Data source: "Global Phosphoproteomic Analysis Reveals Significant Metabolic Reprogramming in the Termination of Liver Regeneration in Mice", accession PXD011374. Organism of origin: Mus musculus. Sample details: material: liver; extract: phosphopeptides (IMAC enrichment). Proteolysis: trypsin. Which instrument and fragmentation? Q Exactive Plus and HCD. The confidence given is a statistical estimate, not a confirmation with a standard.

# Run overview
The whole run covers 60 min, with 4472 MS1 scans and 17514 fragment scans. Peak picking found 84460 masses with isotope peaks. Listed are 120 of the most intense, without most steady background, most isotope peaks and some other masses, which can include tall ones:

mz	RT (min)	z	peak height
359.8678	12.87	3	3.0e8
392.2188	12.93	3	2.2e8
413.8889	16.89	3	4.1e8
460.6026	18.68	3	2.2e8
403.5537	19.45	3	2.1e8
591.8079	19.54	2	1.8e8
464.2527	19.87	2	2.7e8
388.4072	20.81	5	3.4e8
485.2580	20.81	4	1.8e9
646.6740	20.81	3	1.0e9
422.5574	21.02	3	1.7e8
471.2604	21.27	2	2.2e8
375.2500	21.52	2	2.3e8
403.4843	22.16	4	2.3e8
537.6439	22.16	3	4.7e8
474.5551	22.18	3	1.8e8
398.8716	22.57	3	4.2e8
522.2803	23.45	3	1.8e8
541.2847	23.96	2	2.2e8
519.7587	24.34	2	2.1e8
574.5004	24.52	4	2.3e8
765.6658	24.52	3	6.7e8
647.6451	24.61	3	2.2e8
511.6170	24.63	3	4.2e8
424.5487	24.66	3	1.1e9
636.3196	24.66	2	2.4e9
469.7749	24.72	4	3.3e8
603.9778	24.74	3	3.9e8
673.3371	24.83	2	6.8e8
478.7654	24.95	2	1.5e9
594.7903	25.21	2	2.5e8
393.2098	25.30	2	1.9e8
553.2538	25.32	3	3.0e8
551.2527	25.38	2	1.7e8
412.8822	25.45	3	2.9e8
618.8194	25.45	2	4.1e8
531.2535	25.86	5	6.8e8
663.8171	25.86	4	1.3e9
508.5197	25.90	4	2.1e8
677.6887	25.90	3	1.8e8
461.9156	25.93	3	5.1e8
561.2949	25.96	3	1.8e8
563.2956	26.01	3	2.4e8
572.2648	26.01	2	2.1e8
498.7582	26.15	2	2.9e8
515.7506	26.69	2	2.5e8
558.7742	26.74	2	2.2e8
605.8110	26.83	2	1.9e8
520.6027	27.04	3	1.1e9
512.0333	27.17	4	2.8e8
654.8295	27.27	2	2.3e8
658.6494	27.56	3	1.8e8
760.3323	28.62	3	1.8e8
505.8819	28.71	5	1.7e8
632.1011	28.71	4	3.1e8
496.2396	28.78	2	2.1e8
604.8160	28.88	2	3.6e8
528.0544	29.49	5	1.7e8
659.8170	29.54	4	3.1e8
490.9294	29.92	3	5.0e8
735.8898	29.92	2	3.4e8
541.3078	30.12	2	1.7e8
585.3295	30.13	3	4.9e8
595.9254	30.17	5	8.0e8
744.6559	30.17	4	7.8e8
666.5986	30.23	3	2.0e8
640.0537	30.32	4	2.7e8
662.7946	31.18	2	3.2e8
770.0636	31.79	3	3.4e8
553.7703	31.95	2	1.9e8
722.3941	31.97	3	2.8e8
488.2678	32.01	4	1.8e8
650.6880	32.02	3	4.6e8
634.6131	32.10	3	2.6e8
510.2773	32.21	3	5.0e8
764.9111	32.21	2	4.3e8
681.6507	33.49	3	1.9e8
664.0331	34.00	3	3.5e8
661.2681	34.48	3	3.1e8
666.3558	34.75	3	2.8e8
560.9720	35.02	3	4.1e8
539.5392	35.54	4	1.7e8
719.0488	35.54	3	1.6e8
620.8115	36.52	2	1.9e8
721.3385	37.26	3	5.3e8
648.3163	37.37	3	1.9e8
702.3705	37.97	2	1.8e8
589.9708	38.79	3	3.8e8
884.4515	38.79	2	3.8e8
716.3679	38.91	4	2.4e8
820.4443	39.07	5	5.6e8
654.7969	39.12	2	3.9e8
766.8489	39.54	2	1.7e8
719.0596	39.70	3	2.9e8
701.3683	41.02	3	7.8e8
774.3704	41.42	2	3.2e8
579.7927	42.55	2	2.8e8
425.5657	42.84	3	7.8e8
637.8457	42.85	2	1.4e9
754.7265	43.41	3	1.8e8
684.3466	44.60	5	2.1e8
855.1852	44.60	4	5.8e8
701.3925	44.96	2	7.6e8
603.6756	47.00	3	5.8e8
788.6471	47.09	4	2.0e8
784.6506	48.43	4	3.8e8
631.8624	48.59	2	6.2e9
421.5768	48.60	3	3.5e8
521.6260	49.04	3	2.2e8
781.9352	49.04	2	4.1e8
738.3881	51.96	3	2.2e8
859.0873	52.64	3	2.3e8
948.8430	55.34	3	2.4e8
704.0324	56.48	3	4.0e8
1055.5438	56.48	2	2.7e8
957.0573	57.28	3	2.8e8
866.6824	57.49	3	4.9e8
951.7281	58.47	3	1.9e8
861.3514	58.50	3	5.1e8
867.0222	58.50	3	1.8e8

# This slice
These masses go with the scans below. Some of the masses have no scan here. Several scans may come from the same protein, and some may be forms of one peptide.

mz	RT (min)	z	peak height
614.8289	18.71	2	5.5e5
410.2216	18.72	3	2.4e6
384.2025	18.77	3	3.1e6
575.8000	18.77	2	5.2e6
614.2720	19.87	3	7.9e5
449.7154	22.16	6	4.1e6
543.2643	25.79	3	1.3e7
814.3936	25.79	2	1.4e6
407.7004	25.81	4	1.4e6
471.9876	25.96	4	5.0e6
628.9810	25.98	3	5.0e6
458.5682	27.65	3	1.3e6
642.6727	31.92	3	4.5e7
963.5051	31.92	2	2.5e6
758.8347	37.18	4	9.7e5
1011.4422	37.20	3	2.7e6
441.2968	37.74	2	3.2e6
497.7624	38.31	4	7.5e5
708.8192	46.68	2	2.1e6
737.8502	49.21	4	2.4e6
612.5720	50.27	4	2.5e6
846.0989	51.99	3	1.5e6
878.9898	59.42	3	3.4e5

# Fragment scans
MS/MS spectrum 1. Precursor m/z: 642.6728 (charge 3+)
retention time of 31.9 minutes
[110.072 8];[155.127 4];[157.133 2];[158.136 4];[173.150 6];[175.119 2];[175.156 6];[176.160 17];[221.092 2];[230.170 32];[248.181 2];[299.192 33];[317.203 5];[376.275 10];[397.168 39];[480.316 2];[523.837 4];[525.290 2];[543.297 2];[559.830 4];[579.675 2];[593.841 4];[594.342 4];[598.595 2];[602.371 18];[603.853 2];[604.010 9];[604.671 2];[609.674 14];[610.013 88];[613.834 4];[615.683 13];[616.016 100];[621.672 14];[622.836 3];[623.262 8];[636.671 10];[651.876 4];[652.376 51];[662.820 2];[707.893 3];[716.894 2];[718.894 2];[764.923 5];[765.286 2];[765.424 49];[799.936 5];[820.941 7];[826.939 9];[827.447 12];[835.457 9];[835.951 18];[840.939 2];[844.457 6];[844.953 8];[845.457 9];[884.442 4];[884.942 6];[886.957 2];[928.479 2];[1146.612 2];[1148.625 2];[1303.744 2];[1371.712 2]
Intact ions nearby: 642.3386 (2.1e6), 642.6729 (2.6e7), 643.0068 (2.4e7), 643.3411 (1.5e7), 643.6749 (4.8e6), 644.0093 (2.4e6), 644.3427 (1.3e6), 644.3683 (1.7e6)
Peak labels: prec-H3PO4 3+ at 610.013; y7 2+ at 652.376; y9 2+ at 765.424; b1 at 397.168; tag ion at 230.170; y3 at 602.371; y1 at 376.275; prec-H2O 3+ at 636.671; b3 at 623.262; b7-H3PO4 2+ at 613.834; y5 2+ at 523.837; y8-H2O 2+ at 707.893; y6 2+ at 603.853; b7 2+ at 662.820; y8 2+ at 716.894; internal PEPC(cam)SK(tmt) at 928.479; y7 at 1303.744; b3-H3PO4 at 525.290; y4 2+ at 480.316
Call: (tmt)-S(ph)PEPC(cam)SK(tmt)PEK(tmt)
Match confidence: 0.99
Protein: Btk-PH-domain binding protein (Mllt1, Q9ERL0)

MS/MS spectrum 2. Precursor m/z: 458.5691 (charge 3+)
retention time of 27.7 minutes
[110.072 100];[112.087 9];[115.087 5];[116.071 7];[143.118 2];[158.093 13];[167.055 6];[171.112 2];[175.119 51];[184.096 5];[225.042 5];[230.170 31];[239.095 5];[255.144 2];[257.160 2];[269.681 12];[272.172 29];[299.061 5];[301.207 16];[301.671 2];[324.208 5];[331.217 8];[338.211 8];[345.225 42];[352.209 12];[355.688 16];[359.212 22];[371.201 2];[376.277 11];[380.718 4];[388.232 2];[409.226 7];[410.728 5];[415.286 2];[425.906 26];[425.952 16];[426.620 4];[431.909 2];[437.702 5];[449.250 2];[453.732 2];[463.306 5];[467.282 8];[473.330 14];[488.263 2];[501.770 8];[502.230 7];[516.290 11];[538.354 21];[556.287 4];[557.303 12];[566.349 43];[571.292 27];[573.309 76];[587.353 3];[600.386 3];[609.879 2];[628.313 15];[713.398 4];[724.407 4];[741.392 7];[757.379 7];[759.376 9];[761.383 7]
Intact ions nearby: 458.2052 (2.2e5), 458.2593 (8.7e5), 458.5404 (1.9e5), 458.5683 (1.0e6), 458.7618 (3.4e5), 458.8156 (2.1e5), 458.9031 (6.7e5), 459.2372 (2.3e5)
Peak labels: imm H at 110.072; y7 at 573.309; y1 at 175.119; b4-H3PO4 at 566.349; tag ion at 230.170; prec-H3PO4 3+ at 425.906; y8 2+ at 355.688; b1 at 301.207; y1-NH3 at 158.093; b5-H3PO4 2+ at 352.209; y6 at 516.290; imm R-NH3 at 112.087; b3-H3PO4 at 467.282; b10-H3PO4 2+ at 501.770; b7-H3PO4 2+ at 409.226; b6-H3PO4 2+ at 380.718; y7-NH3 at 556.287; y4 at 388.232; y4-NH3 at 371.201; y11-H3PO4 2+ at 488.263; y2-NH3 at 257.160
Call: (tmt)-APS(ph)VHGGAGGVR
Match confidence: 0.99
Protein: Keratin, type I cytoskeletal 23 (Krt23, Q99PS0) (or a close relative), a common contaminant

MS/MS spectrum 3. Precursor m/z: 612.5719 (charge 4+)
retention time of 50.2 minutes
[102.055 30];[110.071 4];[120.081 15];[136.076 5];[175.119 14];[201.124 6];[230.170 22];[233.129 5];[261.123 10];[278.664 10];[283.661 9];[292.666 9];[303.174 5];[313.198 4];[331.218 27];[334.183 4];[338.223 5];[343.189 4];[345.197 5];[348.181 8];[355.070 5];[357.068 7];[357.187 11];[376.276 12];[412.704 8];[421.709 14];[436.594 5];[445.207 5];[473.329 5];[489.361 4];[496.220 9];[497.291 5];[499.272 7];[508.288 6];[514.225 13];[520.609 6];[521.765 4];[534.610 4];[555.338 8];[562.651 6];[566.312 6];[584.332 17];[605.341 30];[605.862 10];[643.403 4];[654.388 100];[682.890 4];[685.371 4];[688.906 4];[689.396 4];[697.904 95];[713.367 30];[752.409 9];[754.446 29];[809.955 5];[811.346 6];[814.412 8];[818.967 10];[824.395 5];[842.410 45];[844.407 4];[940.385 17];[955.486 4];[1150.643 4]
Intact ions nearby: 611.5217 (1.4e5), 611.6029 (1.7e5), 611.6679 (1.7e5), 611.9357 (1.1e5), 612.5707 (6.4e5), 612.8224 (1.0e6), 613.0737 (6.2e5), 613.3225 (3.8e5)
Peak labels: y9 2+ at 654.388; y10 2+ at 697.904; b6-H3PO4 at 842.410; imm E at 102.055; y5 at 605.341; b5-H3PO4 at 713.367; y11 2+ at 754.446; b1 at 331.218; tag ion at 230.170; b6 at 940.385; imm F at 120.081; y1 at 175.119; y12 2+ at 818.967; y8 2+ at 605.862; y6 at 752.409; y7 2+ at 555.338; b5 at 811.346; internal IS at 201.124; y4 at 508.288; y5 2+ at 303.174; y9 3+ at 436.594; y12-H2O 2+ at 809.955; imm Y at 136.076; b3-H3PO4 at 497.291; y10-NH3 2+ at 689.396; b7-H3PO4 at 955.486
Call: (tmt)-TPS(ph)SEEISPTK(tmt)FPGLYR
Match confidence: 0.75
Competing matches: (tmt)-TPSS(ph)EEISPTK(tmt)FPGLYR, probability 0.25
Protein: RalA-binding protein 1 (Ralbp1, Q62172)

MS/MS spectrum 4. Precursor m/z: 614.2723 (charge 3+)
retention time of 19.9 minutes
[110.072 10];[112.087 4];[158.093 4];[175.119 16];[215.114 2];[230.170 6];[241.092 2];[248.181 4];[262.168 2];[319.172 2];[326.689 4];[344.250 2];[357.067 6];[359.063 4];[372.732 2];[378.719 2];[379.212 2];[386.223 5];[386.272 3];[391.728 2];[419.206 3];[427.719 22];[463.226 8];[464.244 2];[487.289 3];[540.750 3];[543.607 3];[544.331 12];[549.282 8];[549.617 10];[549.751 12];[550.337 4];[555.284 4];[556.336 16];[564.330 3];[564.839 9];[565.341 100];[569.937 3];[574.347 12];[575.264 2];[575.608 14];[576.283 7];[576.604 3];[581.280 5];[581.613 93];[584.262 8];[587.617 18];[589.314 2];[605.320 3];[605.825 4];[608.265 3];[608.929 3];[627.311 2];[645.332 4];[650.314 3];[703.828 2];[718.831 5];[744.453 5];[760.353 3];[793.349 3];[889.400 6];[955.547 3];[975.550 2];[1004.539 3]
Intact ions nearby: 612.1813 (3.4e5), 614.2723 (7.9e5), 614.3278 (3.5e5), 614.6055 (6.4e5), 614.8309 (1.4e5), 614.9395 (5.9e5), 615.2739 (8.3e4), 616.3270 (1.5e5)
Peak labels: prec-H3PO4 3+ at 581.613; b5 2+ at 427.719; y1 at 175.119; b7 2+ at 549.751; imm H at 110.072; y5 at 463.226; b8-H3PO4 2+ at 584.262; tag ion at 230.170; y9-H3PO4 at 889.400; y7-H3PO4 at 645.332; y1-NH3 at 158.093; imm R-NH3 at 112.087; b3 2+ at 326.689; prec-H2O 3+ at 608.265; b5-NH3 2+ at 419.206; b7-H2O 2+ at 540.750; b1 at 386.272; y8-H3PO4 at 760.353; y2-NH3 at 215.114; b2 2+ at 262.168; y3 at 319.172
Call: (tmt)-RHESDEDS(ph)LGSSGR
Match confidence: 0.99
Protein: Eukaryotic elongation factor 2 kinase (Eef2k, O08796)

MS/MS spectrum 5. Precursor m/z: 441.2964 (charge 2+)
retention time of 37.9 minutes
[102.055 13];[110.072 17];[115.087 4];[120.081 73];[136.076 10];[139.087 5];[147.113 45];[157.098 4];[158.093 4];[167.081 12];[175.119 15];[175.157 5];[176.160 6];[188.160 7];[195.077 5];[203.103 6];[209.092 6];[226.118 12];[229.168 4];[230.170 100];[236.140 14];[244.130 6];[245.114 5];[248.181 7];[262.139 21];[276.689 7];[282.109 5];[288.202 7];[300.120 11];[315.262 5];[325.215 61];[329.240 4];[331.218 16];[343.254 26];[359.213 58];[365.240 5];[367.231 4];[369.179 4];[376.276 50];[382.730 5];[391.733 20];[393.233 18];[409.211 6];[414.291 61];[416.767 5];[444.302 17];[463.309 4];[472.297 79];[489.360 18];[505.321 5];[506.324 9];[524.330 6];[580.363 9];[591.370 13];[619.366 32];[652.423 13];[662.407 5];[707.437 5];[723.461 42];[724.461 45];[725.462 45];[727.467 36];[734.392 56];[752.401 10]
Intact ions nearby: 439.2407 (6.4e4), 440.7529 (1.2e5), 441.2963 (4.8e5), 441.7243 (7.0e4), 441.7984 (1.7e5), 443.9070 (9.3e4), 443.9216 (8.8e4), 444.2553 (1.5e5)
Peak labels: none
Call: none found

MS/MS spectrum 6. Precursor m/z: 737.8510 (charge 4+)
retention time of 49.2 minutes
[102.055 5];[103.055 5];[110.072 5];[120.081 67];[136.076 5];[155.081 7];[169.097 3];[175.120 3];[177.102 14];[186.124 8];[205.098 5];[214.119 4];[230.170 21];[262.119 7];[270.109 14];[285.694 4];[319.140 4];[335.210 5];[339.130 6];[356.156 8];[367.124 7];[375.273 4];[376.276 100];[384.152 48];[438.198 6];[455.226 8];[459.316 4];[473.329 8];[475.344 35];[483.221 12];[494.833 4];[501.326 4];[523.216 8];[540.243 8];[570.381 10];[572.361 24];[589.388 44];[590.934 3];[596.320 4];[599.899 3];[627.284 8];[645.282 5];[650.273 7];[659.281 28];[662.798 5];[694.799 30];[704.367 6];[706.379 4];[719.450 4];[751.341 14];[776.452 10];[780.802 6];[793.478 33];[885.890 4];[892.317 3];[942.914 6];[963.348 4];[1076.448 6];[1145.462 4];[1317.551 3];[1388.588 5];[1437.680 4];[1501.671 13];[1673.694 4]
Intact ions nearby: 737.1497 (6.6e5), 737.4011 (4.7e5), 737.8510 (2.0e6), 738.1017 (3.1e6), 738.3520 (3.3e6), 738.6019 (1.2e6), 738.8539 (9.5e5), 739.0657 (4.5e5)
Peak labels: none
Call: no confident match

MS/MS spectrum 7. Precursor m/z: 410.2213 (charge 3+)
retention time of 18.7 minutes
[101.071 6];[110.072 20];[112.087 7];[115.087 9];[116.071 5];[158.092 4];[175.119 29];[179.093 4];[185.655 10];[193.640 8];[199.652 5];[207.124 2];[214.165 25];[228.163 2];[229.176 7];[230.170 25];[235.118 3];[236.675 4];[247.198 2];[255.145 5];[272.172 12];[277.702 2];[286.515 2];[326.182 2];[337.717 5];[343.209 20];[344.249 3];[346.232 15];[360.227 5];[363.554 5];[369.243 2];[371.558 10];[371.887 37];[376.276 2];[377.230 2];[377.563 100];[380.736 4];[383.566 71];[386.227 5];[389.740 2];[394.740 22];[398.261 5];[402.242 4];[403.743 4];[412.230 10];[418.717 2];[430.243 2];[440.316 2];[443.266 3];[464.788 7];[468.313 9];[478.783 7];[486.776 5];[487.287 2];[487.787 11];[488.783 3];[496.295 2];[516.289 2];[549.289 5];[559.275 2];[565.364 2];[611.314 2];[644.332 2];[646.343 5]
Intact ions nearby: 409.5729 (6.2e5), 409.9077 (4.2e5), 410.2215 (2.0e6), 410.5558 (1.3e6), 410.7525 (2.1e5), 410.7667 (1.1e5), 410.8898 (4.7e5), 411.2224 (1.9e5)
Peak labels: prec-H3PO4 3+ at 377.563; y1 at 175.119; tag ion at 230.170; b5-H3PO4 2+ at 394.740; y3 at 343.209; imm H at 110.072; y4-H3PO4 at 412.230; b2-NH3 at 468.313; b1 2+ at 193.640; b7-H3PO4 2+ at 478.783; imm R-NH3 at 112.087; b4 2+ at 360.227; y6-H3PO4 at 646.343; y5-H3PO4 at 549.289; y1-NH3 at 158.092; b6-H3PO4 2+ at 443.266; internal PH at 235.118; b3-NH3 at 565.364; internal PH-CO at 207.124; y3-NH3 at 326.182
Call: (tmt)-RVPHS(ph)PAR
Match confidence: 0.99
Protein: Liprin-alpha 1 (Ppfia1, B8QI33)

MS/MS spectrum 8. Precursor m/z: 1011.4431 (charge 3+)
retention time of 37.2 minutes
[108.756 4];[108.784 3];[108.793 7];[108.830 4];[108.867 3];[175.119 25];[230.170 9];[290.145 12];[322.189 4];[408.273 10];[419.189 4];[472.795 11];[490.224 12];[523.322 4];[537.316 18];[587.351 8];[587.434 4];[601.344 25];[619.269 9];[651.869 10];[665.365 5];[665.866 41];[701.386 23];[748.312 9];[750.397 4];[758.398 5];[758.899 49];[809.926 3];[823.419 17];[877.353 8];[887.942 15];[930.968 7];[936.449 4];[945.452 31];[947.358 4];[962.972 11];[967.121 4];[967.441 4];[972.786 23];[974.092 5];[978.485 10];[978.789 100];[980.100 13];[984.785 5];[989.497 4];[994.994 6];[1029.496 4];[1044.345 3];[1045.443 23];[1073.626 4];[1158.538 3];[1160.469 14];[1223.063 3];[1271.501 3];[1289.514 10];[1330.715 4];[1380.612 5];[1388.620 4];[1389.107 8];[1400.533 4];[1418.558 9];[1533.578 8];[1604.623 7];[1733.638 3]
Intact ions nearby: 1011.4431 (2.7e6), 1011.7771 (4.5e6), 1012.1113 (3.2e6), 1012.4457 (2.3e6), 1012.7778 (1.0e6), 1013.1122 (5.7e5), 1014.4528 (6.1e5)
Peak labels: prec-H3PO4 3+ at 978.789; b9 2+ at 758.899; b7 2+ at 665.866; b12 2+ at 945.452; y1 at 175.119; b6 2+ at 601.344; b8 2+ at 701.386; y9-H3PO4 at 1045.443; b5 2+ at 537.316; b10 2+ at 823.419; b11 2+ at 887.942; y10-H3PO4 at 1160.469; y4 at 490.224; y2 at 290.145; b4 2+ at 472.795; y11-H3PO4 at 1289.514; b3 2+ at 408.273; y6 at 748.312; y12-H3PO4 at 1418.558; y5 at 619.269; tag ion at 230.170; y13-H3PO4 at 1533.578; y7 at 877.353; y14-H3PO4 at 1604.623; b13 2+ at 994.994; b20-H3PO4 2+ at 1380.612; b5 at 1073.626; b12-H2O 2+ at 936.449; y3 at 419.189; b14-H3PO4 2+ at 1029.496; b7 at 1330.715; b1 at 587.434; y8 at 1044.345; b16-H3PO4 2+ at 1158.538; b17-H3PO4 2+ at 1223.063
Call: (tmt)-K(tmt)VEEEQEADEEDVS(ph)EEEAEDR
Match confidence: 0.99
Protein: Thioredoxin-related transmembrane protein 1 (Tmx1, Q8VBT0)

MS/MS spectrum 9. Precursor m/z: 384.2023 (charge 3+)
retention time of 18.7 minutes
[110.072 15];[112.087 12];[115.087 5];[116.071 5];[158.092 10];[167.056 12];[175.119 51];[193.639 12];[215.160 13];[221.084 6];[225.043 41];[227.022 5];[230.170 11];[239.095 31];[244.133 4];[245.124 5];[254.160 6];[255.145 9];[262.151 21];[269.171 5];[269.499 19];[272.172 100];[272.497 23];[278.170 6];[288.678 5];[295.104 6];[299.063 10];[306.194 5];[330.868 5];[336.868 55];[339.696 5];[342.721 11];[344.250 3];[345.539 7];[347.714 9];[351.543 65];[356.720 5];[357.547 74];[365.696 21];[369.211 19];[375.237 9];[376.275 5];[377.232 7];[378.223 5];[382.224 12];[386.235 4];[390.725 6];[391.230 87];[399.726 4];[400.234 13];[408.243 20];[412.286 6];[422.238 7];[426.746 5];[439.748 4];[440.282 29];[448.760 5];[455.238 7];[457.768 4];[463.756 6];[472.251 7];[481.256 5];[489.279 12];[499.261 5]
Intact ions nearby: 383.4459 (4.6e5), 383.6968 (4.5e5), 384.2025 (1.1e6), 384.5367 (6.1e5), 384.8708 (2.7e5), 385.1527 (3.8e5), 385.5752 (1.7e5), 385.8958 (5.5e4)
Peak labels: y2 at 272.172; b6-H3PO4 2+ at 391.230; prec-H3PO4 3+ at 351.543; y1 at 175.119; b2-NH3 at 440.282; imm R-NH3 at 112.087; b1 2+ at 193.639; tag ion at 230.170; y1-NH3 at 158.092; y2-NH3 at 255.145; b5-H2O 2+ at 347.714; y2-H2O at 254.160; y5-H3PO4 at 499.261; b5 2+ at 356.720; b4 2+ at 306.194; b3-NH3 2+ at 269.171
Call: (tmt)-RAPGTS(ph)PR
Match confidence: 0.98
Protein: Btk-PH-domain binding protein (Mllt1, Q9ERL0)

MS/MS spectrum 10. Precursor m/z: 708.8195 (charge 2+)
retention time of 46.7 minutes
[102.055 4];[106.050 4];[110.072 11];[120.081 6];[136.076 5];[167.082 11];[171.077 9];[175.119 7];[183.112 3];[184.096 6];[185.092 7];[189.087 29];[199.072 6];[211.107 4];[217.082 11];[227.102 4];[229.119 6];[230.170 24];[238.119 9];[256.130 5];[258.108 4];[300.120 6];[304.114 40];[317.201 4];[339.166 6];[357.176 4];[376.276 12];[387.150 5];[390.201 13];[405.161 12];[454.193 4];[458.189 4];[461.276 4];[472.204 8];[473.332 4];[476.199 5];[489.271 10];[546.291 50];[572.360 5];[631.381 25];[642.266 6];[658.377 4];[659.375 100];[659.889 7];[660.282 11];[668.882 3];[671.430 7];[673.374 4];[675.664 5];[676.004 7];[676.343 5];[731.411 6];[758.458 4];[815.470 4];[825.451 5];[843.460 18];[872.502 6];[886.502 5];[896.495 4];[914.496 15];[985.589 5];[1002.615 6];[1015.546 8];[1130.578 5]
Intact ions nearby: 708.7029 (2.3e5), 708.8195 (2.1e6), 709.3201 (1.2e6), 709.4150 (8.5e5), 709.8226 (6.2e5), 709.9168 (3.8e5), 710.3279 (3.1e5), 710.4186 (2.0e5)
Peak labels: b4 at 659.375; b3 at 546.291; y3-H3PO4 at 304.114; y2-H3PO4 at 189.087; a4 at 631.381; tag ion at 230.170; b6 at 843.460; b7 at 914.496; b1 at 390.201; y4-H3PO4 at 405.161; y7-H3PO4 at 660.282; internal PS-H2O at 167.082; internal TD at 217.082; b2 at 489.271; internal PSA-H2O at 238.119; internal PSATD at 472.204; b8 at 1015.546; internal PS at 185.092; internal TD-H2O at 199.072; a7 at 886.502; b6-H2O at 825.451; y5-H3PO4 at 476.199; internal PSA at 256.130; b9 at 1130.578; y1 at 106.050; internal PSAT at 357.176; b7-H2O at 896.495; a6 at 815.470; a2 at 461.276
Call: (tmt)-C(cam)VGLPSATDT(ph)S
Match confidence: 0.80
Competing matches: (tmt)-C(cam)VGLPSATDTS(ph), probability 0.15
Protein: Thioredoxin-related transmembrane protein 1 (Tmx1, Q8VBT0)

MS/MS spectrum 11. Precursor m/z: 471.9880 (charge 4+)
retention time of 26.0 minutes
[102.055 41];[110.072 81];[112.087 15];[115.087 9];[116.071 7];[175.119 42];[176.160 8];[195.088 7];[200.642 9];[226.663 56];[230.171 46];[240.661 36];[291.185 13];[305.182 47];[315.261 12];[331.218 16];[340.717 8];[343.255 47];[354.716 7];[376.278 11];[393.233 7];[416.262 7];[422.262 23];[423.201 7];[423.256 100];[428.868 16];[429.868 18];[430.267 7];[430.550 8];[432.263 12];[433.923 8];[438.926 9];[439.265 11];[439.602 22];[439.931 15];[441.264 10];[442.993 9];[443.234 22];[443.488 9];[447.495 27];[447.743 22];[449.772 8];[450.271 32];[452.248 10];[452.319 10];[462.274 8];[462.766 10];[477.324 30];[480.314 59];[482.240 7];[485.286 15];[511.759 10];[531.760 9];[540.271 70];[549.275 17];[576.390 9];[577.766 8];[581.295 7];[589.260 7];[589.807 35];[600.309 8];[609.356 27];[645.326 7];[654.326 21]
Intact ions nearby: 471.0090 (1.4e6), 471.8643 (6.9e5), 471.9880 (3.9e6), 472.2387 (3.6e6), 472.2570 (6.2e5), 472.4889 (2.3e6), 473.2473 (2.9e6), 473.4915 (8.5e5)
Peak labels: imm H at 110.072; y9-H3PO4 2+ at 540.271; b2 at 480.314; b3 2+ at 305.182; b1 at 343.255; tag ion at 230.171; y1 at 175.119; imm E at 102.055; b2 2+ at 240.661; y10-H3PO4 2+ at 589.807; prec-H3PO4 4+ at 447.495; b3 at 609.356; y7-H3PO4 2+ at 443.234; prec-H3PO4 4+ iso1 at 447.743; y11-H3PO4 2+ at 654.326; y4-H3PO4 at 485.286; imm R-NH3 at 112.087; a1 at 315.261; a2 at 452.319; y8-H3PO4 2+ at 511.759; y5-H3PO4 at 600.309; internal HEVG at 423.201; b4 2+ at 354.716; internal GH at 195.088; y3 at 416.262; y9 2+ at 589.260
Call: (tmt)-LHEVGHERDS(ph)LQR
Match confidence: 0.99
Protein: Liprin-alpha 1 (Ppfia1, B8QI33)

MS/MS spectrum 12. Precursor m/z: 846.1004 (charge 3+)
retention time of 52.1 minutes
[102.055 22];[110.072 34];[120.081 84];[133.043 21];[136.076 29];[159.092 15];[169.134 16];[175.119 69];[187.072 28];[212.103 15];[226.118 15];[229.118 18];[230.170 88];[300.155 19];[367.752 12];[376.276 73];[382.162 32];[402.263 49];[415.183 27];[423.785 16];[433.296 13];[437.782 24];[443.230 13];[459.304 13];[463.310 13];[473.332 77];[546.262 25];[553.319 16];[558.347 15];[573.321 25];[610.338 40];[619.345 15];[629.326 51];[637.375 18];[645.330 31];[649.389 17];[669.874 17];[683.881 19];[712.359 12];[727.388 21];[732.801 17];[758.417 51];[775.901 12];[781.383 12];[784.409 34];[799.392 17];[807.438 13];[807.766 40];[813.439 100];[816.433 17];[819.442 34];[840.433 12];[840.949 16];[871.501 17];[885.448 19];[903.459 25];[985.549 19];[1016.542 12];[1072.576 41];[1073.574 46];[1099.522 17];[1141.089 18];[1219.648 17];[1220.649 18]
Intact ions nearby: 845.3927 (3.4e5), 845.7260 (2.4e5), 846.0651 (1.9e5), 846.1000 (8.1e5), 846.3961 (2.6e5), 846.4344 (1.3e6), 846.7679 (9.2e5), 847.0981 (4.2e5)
Peak labels: prec-H3PO4 3+ at 813.439; tag ion at 230.170; imm F at 120.081; y1 at 175.119; y6 at 758.417; b3-H3PO4 2+ at 402.263; y9 iso1 at 1073.574; y9 at 1072.576; b7-H3PO4 2+ at 610.338; b10-H3PO4 2+ at 784.409; y5 at 645.330; y4 at 546.262; b4-H3PO4 2+ at 437.782; imm E at 102.055; b9-H3PO4 2+ at 727.388; imm C(cam) at 133.043; y8 at 985.549; y10 iso1 at 1220.649; y7 at 871.501; y10 at 1219.648; b6-H3PO4 2+ at 553.319; b11-H3PO4 2+ at 840.949; b2 2+ at 367.752
Call: (tmt)-K(tmt)FS(ph)AAC(cam)NFSNILVNQER
Match confidence: 0.99
Protein: Endonuclease/exonuclease/phosphatase family domain-containing protein 1 (Eepd1, Q3TGW2)

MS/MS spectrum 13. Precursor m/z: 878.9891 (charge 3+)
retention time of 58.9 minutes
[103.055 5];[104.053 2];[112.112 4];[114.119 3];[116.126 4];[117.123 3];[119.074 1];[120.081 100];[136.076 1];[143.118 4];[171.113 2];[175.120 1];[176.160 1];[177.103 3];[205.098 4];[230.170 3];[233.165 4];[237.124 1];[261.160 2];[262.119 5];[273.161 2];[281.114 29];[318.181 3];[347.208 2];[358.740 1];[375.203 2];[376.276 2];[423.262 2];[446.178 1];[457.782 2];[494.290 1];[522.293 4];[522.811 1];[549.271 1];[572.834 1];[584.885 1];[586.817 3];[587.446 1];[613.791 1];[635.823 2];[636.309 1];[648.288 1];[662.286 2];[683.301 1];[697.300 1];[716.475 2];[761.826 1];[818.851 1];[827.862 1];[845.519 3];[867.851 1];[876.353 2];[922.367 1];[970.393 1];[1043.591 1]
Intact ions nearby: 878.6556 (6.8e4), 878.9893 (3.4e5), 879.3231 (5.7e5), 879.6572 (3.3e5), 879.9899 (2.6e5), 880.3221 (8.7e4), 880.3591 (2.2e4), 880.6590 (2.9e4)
Peak labels: none
Call: none found

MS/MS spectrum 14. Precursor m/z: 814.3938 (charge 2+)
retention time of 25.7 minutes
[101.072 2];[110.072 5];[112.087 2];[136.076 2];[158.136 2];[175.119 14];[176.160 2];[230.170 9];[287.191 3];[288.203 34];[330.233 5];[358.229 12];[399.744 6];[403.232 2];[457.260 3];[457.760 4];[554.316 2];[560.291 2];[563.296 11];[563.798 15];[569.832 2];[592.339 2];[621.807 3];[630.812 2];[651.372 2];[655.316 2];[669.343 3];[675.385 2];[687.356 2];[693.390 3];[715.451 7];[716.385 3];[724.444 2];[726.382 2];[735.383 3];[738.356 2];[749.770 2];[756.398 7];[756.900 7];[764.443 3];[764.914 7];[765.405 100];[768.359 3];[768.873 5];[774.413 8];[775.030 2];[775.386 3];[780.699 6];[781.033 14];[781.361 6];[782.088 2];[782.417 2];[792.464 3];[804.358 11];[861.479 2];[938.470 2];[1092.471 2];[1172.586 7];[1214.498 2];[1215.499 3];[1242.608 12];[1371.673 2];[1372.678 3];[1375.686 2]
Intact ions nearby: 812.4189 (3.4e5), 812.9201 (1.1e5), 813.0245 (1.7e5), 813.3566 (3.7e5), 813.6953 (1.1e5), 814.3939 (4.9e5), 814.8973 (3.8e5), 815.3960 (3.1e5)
Peak labels: prec-H3PO4 2+ at 765.405; y2 at 288.203; y1 at 175.119; b2 at 358.229; b10-H3PO4 at 1242.608; tag ion at 230.170; y10-H3PO4 at 1172.586; imm H at 110.072; a2 at 330.233; b6 at 792.464; b5 at 693.390; b1 at 287.191; b10-H3PO4 2+ at 621.807; imm R-NH3 at 112.087; b4 at 592.339; y6-H3PO4 at 738.356; y3 at 403.232; b7-H3PO4 at 861.479; y8-H3PO4 at 938.470; b5-H2O at 675.385
Call: (tmt)-GAPHTVS(ph)HEDIR
Match confidence: 0.99
Protein: Liprin-alpha 1 (Ppfia1, B8QI33)

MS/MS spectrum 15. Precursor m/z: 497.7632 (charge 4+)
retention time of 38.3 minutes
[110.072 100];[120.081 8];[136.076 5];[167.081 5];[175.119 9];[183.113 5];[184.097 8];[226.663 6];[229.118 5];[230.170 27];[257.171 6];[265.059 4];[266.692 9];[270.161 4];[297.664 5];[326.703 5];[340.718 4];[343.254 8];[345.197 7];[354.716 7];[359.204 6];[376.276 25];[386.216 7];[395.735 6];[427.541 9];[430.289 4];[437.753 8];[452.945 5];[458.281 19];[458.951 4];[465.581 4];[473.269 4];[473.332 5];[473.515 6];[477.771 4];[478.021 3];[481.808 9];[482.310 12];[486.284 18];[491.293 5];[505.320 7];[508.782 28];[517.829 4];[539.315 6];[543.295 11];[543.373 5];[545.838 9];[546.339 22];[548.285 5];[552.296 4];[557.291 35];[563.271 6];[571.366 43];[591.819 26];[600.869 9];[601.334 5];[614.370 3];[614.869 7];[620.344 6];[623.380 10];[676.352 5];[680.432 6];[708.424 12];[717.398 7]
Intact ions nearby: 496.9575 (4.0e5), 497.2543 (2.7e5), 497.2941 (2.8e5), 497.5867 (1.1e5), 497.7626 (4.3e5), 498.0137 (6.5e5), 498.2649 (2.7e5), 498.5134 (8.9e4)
Peak labels: imm H at 110.072; b3 at 571.366; y6 2+ at 508.782; tag ion at 230.170; y8-H3PO4 2+ at 591.819; b2 at 458.281; b7-H3PO4 2+ at 486.284; b4 at 708.424; y7-H3PO4 2+ at 543.295; y1 at 175.119; y2 2+ at 266.692; y8 3+ at 427.541; b6-H3PO4 2+ at 437.753; b1 at 345.197; b4 2+ at 354.716; a4 at 680.432; y4 2+ at 395.735; a3 at 543.373; prec-H3PO4 4+ at 473.269; a2 at 430.289; internal PS(ph) at 265.059
Call: (tmt)-DLLHPS(ph)PEEEK(tmt)R
Match confidence: 0.99
Protein: Small ribosomal subunit protein eS27 (Rps27, Q6ZWU9)

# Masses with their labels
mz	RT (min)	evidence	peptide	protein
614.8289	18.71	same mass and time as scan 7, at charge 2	(tmt)-RVPHS(ph)PAR	Ppfia1
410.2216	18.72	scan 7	(tmt)-RVPHS(ph)PAR	Ppfia1
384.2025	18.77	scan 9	(tmt)-RAPGTS(ph)PR	Mllt1
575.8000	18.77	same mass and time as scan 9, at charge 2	(tmt)-RAPGTS(ph)PR	Mllt1
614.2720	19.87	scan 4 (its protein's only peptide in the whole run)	(tmt)-RHESDEDS(ph)LGSSGR	Eef2k (rests on one peptide)
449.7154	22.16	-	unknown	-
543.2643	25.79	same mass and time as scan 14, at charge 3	(tmt)-GAPHTVS(ph)HEDIR	Ppfia1
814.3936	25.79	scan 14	(tmt)-GAPHTVS(ph)HEDIR	Ppfia1
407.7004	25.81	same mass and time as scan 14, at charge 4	(tmt)-GAPHTVS(ph)HEDIR	Ppfia1
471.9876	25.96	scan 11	(tmt)-LHEVGHERDS(ph)LQR	Ppfia1
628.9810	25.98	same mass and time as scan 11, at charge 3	(tmt)-LHEVGHERDS(ph)LQR	Ppfia1
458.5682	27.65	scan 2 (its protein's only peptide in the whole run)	(tmt)-APS(ph)VHGGAGGVR	Krt23 (or a close relative), a contaminant (rests on one peptide)
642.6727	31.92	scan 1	(tmt)-S(ph)PEPC(cam)SK(tmt)PEK(tmt)	Mllt1
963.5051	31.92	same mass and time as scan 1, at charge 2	(tmt)-S(ph)PEPC(cam)SK(tmt)PEK(tmt)	Mllt1
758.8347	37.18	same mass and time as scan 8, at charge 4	(tmt)-K(tmt)VEEEQEADEEDVS(ph)EEEAEDR	Tmx1
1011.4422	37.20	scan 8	(tmt)-K(tmt)VEEEQEADEEDVS(ph)EEEAEDR	Tmx1
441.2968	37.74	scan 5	unknown	-
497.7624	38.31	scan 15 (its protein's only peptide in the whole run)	(tmt)-DLLHPS(ph)PEEEK(tmt)R	Rps27 (rests on one peptide)
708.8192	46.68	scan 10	(tmt)-C(cam)VGLPSATDT(ph)S (site uncertain)	Tmx1
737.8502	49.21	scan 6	unknown	-
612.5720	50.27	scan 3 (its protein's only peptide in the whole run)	(tmt)-TPS(ph)SEEISPTK(tmt)FPGLYR (site uncertain)	Ralbp1 (rests on one peptide)
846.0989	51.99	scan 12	(tmt)-K(tmt)FS(ph)AAC(cam)NFSNILVNQER	Eepd1
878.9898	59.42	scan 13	unknown	-

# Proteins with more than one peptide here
- Scans 1 and 9: 2 peptides of Btk-PH-domain binding protein (Mllt1, Q9ERL0). These scans cover residues 302-309 and 463-472 of its 547 residues.
- Scans 7, 11 and 14: 3 peptides of Liprin-alpha 1 (Ppfia1, B8QI33). These scans cover residues 68-80, 728-735 and 791-802 of its 1267 residues.
- Scans 8 and 10: 2 peptides of Thioredoxin-related transmembrane protein 1 (Tmx1, Q8VBT0). These scans cover residues 232-252 and 268-278 of its 278 residues.